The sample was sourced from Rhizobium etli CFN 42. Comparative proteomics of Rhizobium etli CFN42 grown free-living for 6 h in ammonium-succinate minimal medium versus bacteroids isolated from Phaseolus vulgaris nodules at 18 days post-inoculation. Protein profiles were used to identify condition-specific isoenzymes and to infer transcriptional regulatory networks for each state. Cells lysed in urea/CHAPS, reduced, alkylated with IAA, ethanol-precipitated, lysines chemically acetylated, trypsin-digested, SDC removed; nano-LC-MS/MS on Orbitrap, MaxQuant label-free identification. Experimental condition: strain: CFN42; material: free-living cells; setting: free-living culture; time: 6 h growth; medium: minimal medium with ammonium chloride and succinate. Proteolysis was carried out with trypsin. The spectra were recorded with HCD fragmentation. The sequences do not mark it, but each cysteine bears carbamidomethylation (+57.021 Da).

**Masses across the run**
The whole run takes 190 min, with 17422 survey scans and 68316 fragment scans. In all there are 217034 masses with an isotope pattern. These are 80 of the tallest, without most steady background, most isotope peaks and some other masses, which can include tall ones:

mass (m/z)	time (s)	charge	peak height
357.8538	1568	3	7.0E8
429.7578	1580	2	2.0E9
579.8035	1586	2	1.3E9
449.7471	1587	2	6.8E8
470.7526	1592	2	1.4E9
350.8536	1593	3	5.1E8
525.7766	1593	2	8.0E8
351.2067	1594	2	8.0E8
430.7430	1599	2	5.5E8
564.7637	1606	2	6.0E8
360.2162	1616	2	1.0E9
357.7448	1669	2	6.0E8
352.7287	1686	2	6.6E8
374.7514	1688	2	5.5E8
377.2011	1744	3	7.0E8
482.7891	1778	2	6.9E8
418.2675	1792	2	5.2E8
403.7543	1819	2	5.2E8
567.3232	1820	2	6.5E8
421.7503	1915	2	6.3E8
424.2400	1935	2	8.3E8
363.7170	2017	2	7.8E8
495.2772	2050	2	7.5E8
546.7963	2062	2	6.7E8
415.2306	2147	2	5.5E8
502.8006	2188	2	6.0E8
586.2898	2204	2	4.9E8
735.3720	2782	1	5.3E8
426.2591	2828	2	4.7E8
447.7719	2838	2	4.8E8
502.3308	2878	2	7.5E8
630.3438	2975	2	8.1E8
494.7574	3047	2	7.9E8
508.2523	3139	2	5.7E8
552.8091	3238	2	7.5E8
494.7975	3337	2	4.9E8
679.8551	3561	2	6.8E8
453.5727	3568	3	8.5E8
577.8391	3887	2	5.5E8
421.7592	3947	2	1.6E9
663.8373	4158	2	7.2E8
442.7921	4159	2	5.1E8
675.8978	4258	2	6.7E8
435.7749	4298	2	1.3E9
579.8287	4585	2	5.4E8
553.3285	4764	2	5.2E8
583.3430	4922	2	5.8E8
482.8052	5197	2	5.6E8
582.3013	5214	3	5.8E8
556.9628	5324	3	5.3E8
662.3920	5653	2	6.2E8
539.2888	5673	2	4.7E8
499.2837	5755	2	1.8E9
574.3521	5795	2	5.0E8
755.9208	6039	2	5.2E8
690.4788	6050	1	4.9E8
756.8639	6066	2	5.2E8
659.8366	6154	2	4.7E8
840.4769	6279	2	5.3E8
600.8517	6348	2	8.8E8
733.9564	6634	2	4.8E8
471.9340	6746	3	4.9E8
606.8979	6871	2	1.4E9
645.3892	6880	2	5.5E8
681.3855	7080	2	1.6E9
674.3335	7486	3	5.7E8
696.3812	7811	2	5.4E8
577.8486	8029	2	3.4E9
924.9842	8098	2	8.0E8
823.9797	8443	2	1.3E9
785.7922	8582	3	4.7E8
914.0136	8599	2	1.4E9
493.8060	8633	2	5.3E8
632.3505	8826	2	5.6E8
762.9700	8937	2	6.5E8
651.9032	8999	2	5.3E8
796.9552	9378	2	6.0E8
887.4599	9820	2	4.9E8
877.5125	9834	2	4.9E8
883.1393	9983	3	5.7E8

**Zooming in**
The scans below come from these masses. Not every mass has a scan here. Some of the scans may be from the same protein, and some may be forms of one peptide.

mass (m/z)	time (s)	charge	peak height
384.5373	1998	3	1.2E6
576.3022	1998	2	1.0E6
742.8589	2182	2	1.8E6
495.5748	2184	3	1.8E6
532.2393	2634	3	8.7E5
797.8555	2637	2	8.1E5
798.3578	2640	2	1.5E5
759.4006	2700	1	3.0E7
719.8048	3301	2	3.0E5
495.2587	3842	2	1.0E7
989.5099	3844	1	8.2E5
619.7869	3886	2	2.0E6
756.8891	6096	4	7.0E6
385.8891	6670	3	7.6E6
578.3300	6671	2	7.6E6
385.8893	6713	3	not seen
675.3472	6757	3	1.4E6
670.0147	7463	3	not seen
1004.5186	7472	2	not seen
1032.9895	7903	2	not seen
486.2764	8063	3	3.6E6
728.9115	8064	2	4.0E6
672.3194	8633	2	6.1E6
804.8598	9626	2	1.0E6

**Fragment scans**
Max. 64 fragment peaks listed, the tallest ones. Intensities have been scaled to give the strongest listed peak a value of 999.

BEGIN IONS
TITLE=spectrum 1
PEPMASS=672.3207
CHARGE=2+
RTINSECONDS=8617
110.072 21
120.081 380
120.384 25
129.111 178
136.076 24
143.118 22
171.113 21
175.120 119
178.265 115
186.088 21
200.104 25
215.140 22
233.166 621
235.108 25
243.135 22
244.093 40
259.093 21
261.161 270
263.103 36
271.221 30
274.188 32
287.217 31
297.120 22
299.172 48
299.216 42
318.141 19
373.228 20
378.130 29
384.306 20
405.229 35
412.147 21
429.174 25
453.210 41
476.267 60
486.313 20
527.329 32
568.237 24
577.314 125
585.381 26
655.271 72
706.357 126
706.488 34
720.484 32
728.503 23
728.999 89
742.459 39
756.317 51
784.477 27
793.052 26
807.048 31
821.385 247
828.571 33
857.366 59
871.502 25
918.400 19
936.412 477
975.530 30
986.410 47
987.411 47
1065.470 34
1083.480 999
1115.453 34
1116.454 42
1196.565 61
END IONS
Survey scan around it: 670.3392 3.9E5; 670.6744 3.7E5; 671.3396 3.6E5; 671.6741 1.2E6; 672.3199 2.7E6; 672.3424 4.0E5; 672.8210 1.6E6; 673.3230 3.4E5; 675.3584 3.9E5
Peak labels: 175.120 y1, 274.188 y2, 405.229 y3, 476.267 y4, 577.314 y5, 706.357 y6, 821.385 y7, 936.412 y8, 1083.480 y9, 1196.565 y10, 261.161 b2, 918.400 y8-18, 1065.470 y9-18, 233.166 a2, 235.108 int(FD-28), 263.103 int(FD), 378.130 int(FDD), 120.081 F immonium
Suggested sequence: FLFDDETAMVR
Confidence: near certain
Source protein: Chaperone protein ClpB (clpB, Q2K3T4)

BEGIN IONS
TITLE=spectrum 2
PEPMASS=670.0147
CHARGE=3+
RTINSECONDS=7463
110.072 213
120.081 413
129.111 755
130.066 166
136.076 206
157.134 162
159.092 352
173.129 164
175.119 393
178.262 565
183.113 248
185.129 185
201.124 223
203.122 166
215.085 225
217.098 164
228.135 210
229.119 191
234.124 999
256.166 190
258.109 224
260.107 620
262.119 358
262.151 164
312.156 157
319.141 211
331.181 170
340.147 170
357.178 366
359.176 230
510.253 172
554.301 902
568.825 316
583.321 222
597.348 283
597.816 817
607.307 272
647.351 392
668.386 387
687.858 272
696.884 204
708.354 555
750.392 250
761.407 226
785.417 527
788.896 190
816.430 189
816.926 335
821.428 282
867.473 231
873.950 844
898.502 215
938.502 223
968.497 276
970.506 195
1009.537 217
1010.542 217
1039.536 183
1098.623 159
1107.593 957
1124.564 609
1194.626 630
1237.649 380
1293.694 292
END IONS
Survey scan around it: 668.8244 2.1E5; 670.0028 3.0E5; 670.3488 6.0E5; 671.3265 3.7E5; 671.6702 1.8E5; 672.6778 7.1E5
Peak labels: 175.119 y1, 262.151 y2, 597.348 y5, 668.386 y6, 1010.542 y9, 1107.593 y10, 554.301 y10^2, 1194.626 y11, 597.816 y11^2, 1293.694 y12, 647.351 y12^2, 696.884 y13^2, 761.407 y14^2, 260.107 b3, 359.176 b4, 873.950 b17^2, 816.430 y15-18^2, 816.926 y15-17^2, 331.181 a4, 357.178 int(VQE), 110.072 H immonium
Suggested sequence: GAMVQEVVSPDNIAHVVSR
Confidence: near certain
Source protein: Chaperone protein ClpB (clpB, Q2K3T4)

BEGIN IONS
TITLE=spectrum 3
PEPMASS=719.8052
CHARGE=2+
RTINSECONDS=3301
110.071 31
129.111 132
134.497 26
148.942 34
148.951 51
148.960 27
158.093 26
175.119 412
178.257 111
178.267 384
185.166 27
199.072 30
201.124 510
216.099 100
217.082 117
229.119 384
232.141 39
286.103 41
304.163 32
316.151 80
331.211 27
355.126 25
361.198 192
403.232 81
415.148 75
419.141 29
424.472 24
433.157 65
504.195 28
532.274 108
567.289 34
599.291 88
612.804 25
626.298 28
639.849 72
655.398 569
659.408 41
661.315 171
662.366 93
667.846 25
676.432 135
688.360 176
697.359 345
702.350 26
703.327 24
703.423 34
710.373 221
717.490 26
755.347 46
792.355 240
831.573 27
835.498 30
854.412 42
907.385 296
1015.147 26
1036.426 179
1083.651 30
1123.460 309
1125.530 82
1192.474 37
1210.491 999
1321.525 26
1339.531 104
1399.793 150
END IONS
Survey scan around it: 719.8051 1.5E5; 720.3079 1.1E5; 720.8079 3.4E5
Peak labels: 175.119 y1, 304.163 y2, 403.232 y3, 532.274 y4, 661.315 y5, 792.355 y6, 907.385 y7, 1036.426 y8, 1123.460 y9, 1210.491 y10, 1339.531 y11, 229.119 b2, 316.151 b3, 158.093 y1-17, 1192.474 y10-18, 1321.525 y11-18, 201.124 a2, 199.072 int(ES-18), 217.082 int(ES), 419.141 int(SSED), 433.157 int(ESSE)
Suggested sequence: VESSEDMEEVER
Confidence: near certain
Source protein: N-acyltransferase family protein (NXC12_CH03755, A0AAN1BIP2)

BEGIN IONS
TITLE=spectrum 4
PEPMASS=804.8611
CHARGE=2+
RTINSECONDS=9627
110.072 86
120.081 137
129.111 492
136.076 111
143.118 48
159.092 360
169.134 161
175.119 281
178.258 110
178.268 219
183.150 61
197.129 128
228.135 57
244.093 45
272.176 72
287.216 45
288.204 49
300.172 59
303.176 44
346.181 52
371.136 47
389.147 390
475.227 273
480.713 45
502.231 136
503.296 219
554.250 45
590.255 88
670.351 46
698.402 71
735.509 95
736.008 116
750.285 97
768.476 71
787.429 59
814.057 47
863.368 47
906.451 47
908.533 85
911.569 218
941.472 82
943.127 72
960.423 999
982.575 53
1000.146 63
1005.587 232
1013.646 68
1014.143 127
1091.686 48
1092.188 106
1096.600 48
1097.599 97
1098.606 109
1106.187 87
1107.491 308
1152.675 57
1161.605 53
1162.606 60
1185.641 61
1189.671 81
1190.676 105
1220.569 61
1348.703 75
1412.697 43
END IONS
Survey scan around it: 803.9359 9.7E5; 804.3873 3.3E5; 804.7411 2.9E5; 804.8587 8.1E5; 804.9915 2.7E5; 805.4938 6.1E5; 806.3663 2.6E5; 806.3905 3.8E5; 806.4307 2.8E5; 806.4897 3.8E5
Peak labels: 175.119 y1, 475.227 y4, 590.255 y5, 750.285 y6, 863.368 y7, 960.423 y8, 480.713 y8^2, 1107.491 y9, 554.250 y9^2, 1220.569 y10, 389.147 b3, 502.231 b4, 371.136 b3-18, 244.093 int(NE), 272.176 int(WL-28), 300.172 int(WL), 120.081 F immonium, 159.092 W immonium
Suggested sequence: SDWLFPICN[Deamidated]GNER
Confidence: near certain
Source protein: Methyltransferase (ccrM, Q2KBI0)

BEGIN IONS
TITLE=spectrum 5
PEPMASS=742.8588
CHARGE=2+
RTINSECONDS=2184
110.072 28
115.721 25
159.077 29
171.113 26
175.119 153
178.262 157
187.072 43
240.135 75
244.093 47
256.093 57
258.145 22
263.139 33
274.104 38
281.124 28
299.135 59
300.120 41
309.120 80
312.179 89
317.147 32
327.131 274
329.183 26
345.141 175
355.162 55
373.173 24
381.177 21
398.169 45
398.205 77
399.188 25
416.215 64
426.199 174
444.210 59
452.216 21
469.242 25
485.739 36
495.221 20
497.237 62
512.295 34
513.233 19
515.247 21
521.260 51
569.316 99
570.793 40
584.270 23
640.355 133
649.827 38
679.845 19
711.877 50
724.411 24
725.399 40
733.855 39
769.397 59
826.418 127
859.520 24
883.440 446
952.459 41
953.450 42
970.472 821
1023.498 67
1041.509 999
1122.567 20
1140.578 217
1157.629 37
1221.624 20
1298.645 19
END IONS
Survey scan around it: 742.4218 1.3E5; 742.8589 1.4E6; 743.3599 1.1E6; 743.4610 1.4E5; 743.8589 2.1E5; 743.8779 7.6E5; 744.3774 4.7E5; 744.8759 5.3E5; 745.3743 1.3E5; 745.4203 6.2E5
Peak labels: 175.119 y1, 312.179 y2, 512.295 y4, 569.316 y5, 640.355 y6, 769.397 y7, 826.418 y8, 883.440 y9, 970.472 y10, 485.739 y10^2, 1041.509 y11, 521.260 y11^2, 1140.578 y12, 570.793 y12^2, 1298.645 y14, 649.827 y14^2, 187.072 b2, 244.093 b3, 345.141 b4, 444.210 b5, 515.247 b6, 952.459 y10-18, 953.450 y10-17, 1023.498 y11-18, 1122.567 y12-18, 327.131 b4-18, 426.199 b5-18, 497.237 b6-18, 584.270 b7-18, 159.077 a2, 317.147 a4, 416.215 a5, 733.855 p-18^2, 171.113 int(VA), 240.135 int(GTV-18), 256.093 int(DGT-18), 258.145 int(GTV), 274.104 int(DGT), 329.183 int(GTVA), 373.173 int(DGTV), 110.072 H immonium
Suggested sequence: ADGTVASGGEAGSIHR
Confidence: near certain
Source protein: Methyltransferase (ccrM, Q2KBI0)

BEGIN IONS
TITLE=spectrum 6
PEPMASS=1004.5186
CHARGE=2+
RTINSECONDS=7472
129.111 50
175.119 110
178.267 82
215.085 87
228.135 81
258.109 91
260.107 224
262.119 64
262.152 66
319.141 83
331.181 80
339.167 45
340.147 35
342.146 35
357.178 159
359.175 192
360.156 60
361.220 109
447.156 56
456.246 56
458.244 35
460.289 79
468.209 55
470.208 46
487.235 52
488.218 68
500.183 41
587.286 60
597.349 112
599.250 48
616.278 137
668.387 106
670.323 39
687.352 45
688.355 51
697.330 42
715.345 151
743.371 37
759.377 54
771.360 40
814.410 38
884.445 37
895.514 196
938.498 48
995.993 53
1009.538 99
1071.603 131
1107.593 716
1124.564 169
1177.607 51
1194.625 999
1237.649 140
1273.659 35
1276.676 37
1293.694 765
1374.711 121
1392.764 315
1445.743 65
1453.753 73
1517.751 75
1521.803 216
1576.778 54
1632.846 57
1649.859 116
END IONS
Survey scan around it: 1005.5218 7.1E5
Same neutral mass as scan 2, at another charge and at about the same time. Shared peaks include that scan's b4, y1, y2, y5, y6, y10, y11 and y12.
Peak labels: 175.119 y1, 262.152 y2, 361.220 y3, 460.289 y4, 597.349 y5, 668.387 y6, 895.514 y8, 1107.593 y10, 1194.625 y11, 1293.694 y12, 1392.764 y13, 1521.803 y14, 1649.859 y15, 260.107 b3, 359.175 b4, 487.235 b5, 616.278 b6, 715.345 b7, 814.410 b8, 1177.607 y11-17, 1276.676 y12-17, 1632.846 y15-17, 470.208 b5-17, 599.250 b6-17, 697.330 b7-18, 331.181 a4, 687.352 a7, 228.135 int(VQ), 258.109 int(QE), 339.167 int(VQE-18), 357.178 int(VQE), 456.246 int(VQEV), 488.218 int(MVQE)
Suggested sequence: GAMVQEVVSPDNIAHVVSR
Confidence: near certain
Source protein: Chaperone protein ClpB (clpB, Q2K3T4)

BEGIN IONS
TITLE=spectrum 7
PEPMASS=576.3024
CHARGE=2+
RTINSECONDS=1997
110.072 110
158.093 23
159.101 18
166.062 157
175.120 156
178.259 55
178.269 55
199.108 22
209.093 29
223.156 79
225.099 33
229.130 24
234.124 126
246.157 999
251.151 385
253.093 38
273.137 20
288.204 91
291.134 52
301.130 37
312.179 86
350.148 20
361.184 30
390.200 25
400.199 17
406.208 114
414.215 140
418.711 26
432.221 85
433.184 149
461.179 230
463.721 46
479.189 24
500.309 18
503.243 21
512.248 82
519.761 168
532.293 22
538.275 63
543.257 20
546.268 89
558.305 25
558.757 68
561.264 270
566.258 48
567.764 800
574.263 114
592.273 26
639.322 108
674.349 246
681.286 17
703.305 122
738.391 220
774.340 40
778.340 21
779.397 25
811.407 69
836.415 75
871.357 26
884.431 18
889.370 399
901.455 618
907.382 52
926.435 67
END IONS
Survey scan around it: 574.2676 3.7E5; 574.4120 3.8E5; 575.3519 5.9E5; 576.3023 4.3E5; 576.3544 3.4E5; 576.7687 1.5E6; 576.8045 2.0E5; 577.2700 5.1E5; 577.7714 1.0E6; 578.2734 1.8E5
Peak labels: 175.120 y1, 312.179 y2, 538.275 y4, 639.322 y5, 738.391 y6, 901.455 y7, 519.761 y8^2, 251.151 b2, 414.215 b3, 158.093 y1-17, 361.184 y6-17^2, 884.431 y7-17, 223.156 a2, 400.199 int(HYV), 110.072 H immonium
Suggested sequence: IHYVTPEHR
Confidence: near certain
Source protein: N-acyltransferase family protein (NXC12_CH03755, A0AAN1BIP2)
Probable second peptide in the scan: EPDHLEADAR (2+), giving 246.157 y2, 432.221 y4, 479.189 b4, 561.264 y5, 592.273 b5, 674.349 y6, 811.407 y7, 907.382 b8, 926.435 y8

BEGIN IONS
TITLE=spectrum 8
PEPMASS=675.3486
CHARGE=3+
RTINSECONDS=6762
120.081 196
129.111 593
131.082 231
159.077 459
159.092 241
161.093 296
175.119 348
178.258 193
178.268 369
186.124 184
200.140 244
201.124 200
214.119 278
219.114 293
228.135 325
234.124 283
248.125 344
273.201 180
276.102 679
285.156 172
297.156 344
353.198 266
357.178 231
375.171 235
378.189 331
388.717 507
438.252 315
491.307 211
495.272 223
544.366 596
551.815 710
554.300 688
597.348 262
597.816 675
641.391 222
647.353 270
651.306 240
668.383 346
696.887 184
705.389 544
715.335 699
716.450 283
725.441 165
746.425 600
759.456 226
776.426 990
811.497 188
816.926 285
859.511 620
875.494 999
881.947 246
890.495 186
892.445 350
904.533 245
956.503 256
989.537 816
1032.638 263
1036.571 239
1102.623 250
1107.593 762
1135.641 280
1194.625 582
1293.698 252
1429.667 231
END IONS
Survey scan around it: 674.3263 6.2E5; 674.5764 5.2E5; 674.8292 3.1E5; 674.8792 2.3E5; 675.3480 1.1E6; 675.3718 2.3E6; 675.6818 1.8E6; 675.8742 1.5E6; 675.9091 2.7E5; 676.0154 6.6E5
Against scan 6, the neutral mass is about 16.00 Da heavier. Recurring here: scan 6's y1, y5, y6, y10, y11 and y12. Moved by the same mass: scan 6's b3 to 276.102, b4 to 375.171.
Peak labels: 175.119 y1, 597.348 y5, 668.383 y6, 1107.593 y10, 554.300 y10^2, 1194.625 y11, 597.816 y11^2, 1293.698 y12, 647.353 y12^2, 696.887 y13^2, 276.102 b3, 375.171 b4, 881.947 b17^2, 816.926 y15-17^2, 357.178 int(VQE)
Suggested sequence: GAM[Oxidation]VQEVVSPDNIAHVVSR
Confidence: near certain
Source protein: Chaperone protein ClpB (clpB, Q2K3T4)

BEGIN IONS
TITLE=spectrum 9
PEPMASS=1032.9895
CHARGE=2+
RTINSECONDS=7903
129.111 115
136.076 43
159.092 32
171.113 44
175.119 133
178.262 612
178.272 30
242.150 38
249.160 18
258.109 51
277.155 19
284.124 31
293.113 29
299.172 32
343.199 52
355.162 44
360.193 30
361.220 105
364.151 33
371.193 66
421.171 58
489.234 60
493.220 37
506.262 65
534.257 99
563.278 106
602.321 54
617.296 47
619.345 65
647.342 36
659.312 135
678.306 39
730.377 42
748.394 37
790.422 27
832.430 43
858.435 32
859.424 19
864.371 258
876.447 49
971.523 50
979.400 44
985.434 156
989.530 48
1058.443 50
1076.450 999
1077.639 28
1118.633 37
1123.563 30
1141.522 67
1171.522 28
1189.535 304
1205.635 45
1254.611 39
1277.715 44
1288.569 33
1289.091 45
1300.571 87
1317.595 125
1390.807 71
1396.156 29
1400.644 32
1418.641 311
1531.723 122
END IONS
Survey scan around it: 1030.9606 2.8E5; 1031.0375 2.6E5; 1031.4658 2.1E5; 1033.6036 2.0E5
Peak labels: 175.119 y1, 361.220 y3, 563.278 y5, 678.306 y6, 864.371 y8, 979.400 y9, 1076.450 y10, 1189.535 y11, 1317.595 y12, 1418.641 y13, 1531.723 y14, 171.113 b2, 242.150 b3, 371.193 b4, 534.257 b5, 647.342 b6, 748.394 b7, 876.447 b8, 989.530 b9, 1058.443 y10-18, 1171.522 y11-18, 1300.571 y12-17, 730.377 b7-18, 858.435 b8-18, 859.424 b8-17, 971.523 b9-18, 343.199 a4, 506.262 a5, 619.345 a6, 249.160 int(YL-28), 258.109 int(GAE), 277.155 int(YL), 293.113 int(EY), 364.151 int(AEY), 421.171 int(GAEY), 136.076 Y immonium
Suggested sequence: LGAEYLTQLPDGEDSDSVR
Confidence: near certain
Source protein: Chaperone protein ClpB (clpB, Q2K3T4)

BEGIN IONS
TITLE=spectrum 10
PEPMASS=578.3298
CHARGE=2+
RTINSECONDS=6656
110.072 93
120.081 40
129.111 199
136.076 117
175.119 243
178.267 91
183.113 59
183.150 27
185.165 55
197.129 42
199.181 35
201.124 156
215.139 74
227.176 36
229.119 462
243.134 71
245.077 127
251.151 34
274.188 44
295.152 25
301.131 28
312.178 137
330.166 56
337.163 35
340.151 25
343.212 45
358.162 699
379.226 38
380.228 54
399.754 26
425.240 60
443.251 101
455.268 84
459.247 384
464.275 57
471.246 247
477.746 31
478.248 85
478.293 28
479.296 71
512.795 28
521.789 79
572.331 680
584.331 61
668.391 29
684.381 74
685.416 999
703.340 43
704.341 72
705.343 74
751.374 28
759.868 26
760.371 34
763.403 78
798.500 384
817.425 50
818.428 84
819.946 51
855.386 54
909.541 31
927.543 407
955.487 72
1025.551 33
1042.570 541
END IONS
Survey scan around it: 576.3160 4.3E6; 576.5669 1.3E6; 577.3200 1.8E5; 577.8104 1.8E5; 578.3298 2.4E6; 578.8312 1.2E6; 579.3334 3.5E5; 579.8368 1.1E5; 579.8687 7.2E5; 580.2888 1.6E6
Peak labels: 175.119 y1, 312.178 y2, 459.247 y3, 572.331 y4, 685.416 y5, 343.212 y5^2, 798.500 y6, 399.754 y6^2, 927.543 y7, 464.275 y7^2, 1042.570 y8, 521.789 y8^2, 229.119 b2, 358.162 b3, 471.246 b4, 584.331 b5, 295.152 y2-17, 668.391 y5-17, 909.541 y7-18, 455.268 y7-18^2, 1025.551 y8-17, 340.151 b3-18, 201.124 a2, 330.166 a3, 443.251 a4, 199.181 int(II-28), 215.139 int(EI-28), 227.176 int(II), 243.134 int(EI), 245.077 int(DE), 110.072 H immonium, 120.081 F immonium
Suggested sequence: IDEIILFHR
Confidence: near certain
Source protein: Chaperone protein ClpB (clpB, Q2K3T4)

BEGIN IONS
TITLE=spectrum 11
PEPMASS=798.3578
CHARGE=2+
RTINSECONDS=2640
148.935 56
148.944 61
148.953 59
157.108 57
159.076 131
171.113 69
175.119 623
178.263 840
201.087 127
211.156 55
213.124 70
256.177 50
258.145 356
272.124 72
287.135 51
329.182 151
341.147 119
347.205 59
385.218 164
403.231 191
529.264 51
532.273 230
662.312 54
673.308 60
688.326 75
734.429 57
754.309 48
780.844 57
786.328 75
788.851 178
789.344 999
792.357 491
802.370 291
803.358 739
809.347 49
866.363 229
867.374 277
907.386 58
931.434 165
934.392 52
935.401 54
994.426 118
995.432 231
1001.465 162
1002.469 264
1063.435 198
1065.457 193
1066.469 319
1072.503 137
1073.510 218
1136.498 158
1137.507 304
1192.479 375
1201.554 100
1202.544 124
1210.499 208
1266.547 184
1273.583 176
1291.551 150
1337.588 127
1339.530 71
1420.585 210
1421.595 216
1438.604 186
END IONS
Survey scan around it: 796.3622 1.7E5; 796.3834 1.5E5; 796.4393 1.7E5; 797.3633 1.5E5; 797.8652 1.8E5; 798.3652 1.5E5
Peak labels: 175.119 y1, 403.231 y3, 532.273 y4, 792.357 y6, 907.386 y7, 1210.499 y10, 1339.530 y11, 1438.604 y12, 256.177 b2, 385.218 b3, 688.326 b6, 803.358 b7, 934.392 b8, 1063.435 b9, 1192.479 b10, 1291.551 b11, 1420.585 b12, 157.108 y1-18, 287.135 y2-17, 786.328 b7-17, 788.851 p-18^2, 789.344 p-17^2, 935.401 b8 M+1, 1421.595 b12 M+1
Suggested sequence: RVESSEDMEEVER picked at isotope +1
Confidence: near certain
Source protein: N-acyltransferase family protein (NXC12_CH03755, A0AAN1BIP2)

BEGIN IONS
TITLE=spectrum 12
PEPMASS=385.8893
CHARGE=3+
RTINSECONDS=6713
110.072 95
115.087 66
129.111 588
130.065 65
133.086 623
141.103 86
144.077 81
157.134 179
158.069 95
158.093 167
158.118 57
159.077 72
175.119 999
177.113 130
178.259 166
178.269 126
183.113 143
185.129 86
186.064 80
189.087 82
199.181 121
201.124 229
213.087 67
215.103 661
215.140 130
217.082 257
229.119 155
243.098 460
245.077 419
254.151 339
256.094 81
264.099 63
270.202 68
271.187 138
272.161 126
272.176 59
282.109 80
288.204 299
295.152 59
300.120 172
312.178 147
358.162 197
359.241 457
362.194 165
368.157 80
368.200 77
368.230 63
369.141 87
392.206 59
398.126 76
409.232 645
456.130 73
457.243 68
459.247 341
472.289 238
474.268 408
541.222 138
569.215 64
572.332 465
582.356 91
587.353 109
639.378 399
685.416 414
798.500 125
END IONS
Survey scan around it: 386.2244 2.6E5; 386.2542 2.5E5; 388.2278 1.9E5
Same neutral mass as scan 10, in a different charge state. Shared peaks include scan 10's b2, b3, y1, y2, y3, y4, y5 and y6.
Peak labels: 175.119 y1, 312.178 y2, 459.247 y3, 572.332 y4, 685.416 y5, 798.500 y6, 229.119 b2, 358.162 b3, 158.093 y1-17, 295.152 y2-17, 201.124 a2, 110.072 H immonium
Suggested sequence: IDEIILFHR
Confidence: near certain
Source protein: Chaperone protein ClpB (clpB, Q2K3T4)

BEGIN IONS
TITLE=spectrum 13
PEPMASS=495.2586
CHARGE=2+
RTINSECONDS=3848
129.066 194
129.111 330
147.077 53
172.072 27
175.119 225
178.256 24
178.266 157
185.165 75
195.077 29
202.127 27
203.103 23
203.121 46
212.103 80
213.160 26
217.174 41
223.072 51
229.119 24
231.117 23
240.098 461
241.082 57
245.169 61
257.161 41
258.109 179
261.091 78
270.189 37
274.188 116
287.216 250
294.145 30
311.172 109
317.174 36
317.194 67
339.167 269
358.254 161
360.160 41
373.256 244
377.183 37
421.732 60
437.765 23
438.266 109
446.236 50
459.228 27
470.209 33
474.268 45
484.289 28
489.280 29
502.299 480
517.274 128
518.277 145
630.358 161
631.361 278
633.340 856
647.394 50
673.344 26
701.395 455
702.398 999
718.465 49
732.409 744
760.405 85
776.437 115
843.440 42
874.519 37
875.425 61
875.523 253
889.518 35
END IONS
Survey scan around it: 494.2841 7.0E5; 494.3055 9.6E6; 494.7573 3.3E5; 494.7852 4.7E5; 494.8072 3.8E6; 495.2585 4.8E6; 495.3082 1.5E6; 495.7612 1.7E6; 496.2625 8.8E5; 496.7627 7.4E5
Peak labels: 175.119 y1, 274.188 y2, 373.256 y3, 502.299 y4, 633.340 y5, 317.174 y5^2, 732.409 y6, 258.109 b2, 257.161 y2-17, 484.289 y4-18, 843.440 y7-17, 421.732 y7-18^2, 240.098 b2-18, 241.082 b2-17, 339.167 b3-18, 470.209 b4-18, 203.121 int(VM-28), 229.119 int(EV), 231.117 int(VM), 261.091 int(ME), 360.160 int(VME), 459.228 int(VMEV)
Suggested sequence: EQVMEVVR
Confidence: near certain
Source protein: Chaperone protein ClpB (clpB, Q2K3T4)

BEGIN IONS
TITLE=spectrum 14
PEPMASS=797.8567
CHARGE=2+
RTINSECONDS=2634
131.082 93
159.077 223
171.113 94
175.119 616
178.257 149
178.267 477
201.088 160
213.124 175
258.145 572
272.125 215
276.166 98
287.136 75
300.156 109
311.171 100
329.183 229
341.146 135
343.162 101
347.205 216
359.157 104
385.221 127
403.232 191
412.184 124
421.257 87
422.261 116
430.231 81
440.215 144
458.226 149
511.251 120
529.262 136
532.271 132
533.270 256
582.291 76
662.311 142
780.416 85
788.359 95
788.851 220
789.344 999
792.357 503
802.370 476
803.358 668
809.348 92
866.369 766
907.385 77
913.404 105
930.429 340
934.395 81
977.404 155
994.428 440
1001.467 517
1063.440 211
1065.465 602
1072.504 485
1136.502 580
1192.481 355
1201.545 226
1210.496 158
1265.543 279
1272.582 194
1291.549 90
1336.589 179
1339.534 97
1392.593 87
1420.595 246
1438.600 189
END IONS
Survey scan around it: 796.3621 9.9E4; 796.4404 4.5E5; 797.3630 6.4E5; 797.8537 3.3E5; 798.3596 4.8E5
Against scan 3, this peptide measures about 156.10 Da heavier. Recurring here: scan 3's y1, y3, y4, y6, y7, y10 and y11. Moved by the same mass: scan 3's b2 to 385.221 (b3 here).
Peak labels: 175.119 y1, 403.232 y3, 532.271 y4, 792.357 y6, 907.385 y7, 1210.496 y10, 1339.534 y11, 1438.600 y12, 385.221 b3, 803.358 b7, 934.395 b8, 1063.440 b9, 1192.481 b10, 1291.549 b11, 1420.595 b12, 287.136 y2-17, 1392.593 a12, 788.851 p-18^2, 789.344 p-17^2
Suggested sequence: RVESSEDMEEVER
Confidence: near certain
Source protein: N-acyltransferase family protein (NXC12_CH03755, A0AAN1BIP2)
Probable second peptide in the scan: SAVAEAAQGM[Oxidation]EGEATR (2+), giving 159.077 b2, 258.145 b3, 276.166 y2, 329.183 b4, 347.205 y3, 458.226 b5, 529.262 b6, 533.270 y5, 662.311 y6, 809.348 y7, 866.369 y8, 994.428 y9, 1065.465 y10, 1136.502 y11, 1265.543 y12, 1336.589 y13

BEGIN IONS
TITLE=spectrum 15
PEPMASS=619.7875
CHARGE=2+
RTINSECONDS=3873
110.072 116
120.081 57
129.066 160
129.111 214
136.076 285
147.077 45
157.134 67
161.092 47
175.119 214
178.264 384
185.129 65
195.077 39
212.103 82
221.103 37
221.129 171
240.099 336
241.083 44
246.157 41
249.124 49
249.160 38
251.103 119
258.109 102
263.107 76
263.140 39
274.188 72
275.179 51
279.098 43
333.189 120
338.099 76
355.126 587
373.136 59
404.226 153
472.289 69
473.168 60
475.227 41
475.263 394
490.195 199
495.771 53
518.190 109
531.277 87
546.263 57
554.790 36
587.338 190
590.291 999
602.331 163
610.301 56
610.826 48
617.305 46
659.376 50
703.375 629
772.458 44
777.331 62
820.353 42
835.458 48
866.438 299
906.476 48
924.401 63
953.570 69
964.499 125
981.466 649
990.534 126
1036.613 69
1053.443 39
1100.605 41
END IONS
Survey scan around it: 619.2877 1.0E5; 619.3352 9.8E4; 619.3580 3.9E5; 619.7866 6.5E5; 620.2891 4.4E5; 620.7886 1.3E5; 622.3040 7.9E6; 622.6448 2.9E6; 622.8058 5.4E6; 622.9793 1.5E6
Peak labels: 175.119 y1, 246.157 y2, 333.189 y3, 404.226 y4, 475.263 y5, 590.291 y6, 703.375 y7, 866.438 y8, 981.466 y9, 258.109 b2, 373.136 b3, 546.263 y10-18^2, 240.099 b2-18, 241.083 b2-17, 355.126 b3-18, 518.190 b4-18, 251.103 int(DY-28), 279.098 int(DY), 136.076 Y immonium
Suggested sequence: EQDYIDAASAR
Confidence: near certain
Source protein: Methyltransferase (ccrM, Q2KBI0)

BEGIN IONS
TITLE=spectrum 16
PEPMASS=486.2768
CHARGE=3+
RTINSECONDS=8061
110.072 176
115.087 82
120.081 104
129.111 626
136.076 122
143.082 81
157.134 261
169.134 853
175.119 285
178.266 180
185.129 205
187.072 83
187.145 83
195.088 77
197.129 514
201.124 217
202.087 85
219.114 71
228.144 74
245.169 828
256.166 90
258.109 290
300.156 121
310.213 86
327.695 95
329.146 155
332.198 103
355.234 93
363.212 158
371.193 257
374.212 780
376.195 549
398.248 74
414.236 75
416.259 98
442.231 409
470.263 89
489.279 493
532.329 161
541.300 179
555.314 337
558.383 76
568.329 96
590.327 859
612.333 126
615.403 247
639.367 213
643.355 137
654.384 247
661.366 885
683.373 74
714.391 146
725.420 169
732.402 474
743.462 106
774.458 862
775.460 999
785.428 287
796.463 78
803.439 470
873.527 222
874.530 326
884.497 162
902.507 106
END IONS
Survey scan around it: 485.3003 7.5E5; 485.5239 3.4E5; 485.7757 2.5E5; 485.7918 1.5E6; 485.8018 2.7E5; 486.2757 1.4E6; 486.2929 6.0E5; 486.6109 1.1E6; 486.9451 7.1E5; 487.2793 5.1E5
Peak labels: 175.119 y1, 376.195 y3, 489.279 y4, 590.327 y5, 661.366 y6, 732.402 y7, 803.439 y8, 902.507 y9, 185.129 b2, 300.156 b3, 371.193 b4, 442.231 b5, 555.314 b6, 654.384 b7, 725.420 b8, 796.463 b9, 643.355 y6-18, 714.391 y7-18, 785.428 y8-18, 884.497 y9-18, 157.134 a2, 414.236 a5, 115.087 int(AA-28), 143.082 int(AA), 187.072 int(AD), 201.124 int(LS), 256.166 int(AAL), 258.109 int(ADA), 329.146 int(ADAA), 355.234 int(AALV)
Suggested sequence: IADAALVAAATLSNR
Confidence: near certain
Source protein: Chaperone protein ClpB (clpB, Q2K3T4)

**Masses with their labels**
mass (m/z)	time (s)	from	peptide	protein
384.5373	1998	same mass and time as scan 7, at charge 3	IHYVTPEHR	N-acyltransferase family protein (A0AAN1BIP2)
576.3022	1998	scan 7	IHYVTPEHR	N-acyltransferase family protein (A0AAN1BIP2)
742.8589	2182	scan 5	ADGTVASGGEAGSIHR	ccrM
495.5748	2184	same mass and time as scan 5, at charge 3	ADGTVASGGEAGSIHR	ccrM
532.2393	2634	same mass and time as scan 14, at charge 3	RVESSEDMEEVER	N-acyltransferase family protein (A0AAN1BIP2)
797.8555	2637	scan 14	RVESSEDMEEVER	N-acyltransferase family protein (A0AAN1BIP2)
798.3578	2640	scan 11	RVESSEDMEEVER picked at isotope +1	N-acyltransferase family protein (A0AAN1BIP2)
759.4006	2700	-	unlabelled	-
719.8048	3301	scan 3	VESSEDMEEVER	N-acyltransferase family protein (A0AAN1BIP2)
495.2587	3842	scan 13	EQVMEVVR	clpB
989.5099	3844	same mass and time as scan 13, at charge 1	EQVMEVVR	clpB
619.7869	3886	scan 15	EQDYIDAASAR	ccrM
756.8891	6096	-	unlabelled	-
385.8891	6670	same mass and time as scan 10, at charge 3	IDEIILFHR	clpB
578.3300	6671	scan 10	IDEIILFHR	clpB
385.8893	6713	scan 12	IDEIILFHR	clpB
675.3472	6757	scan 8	GAM[Oxidation]VQEVVSPDNIAHVVSR	clpB
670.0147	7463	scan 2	GAMVQEVVSPDNIAHVVSR	clpB
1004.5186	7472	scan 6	GAMVQEVVSPDNIAHVVSR	clpB
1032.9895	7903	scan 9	LGAEYLTQLPDGEDSDSVR	clpB
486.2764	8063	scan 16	IADAALVAAATLSNR	clpB
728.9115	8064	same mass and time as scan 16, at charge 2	IADAALVAAATLSNR	clpB
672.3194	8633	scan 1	FLFDDETAMVR	clpB
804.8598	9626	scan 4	SDWLFPICN[Deamidated]GNER	ccrM

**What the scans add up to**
- Scans 1, 2, 6, 8, 9, 10, 12, 13 and 16: 6 peptides of Chaperone protein ClpB (clpB, Q2K3T4). These scans cover residues 366-380, 525-543, 622-632, 721-747 and 758-766 of its 866 residues.
- Scans 3, 7, 11 and 14: 3 peptides of N-acyltransferase family protein (NXC12_CH03755, A0AAN1BIP2). These scans cover residues 26-38 and 84-92 of its 250 residues.
- Scans 4, 5 and 15: 3 peptides of Methyltransferase (ccrM, Q2KBI0). These scans cover residues 186-198, 258-268 and 322-337 of its 380 residues.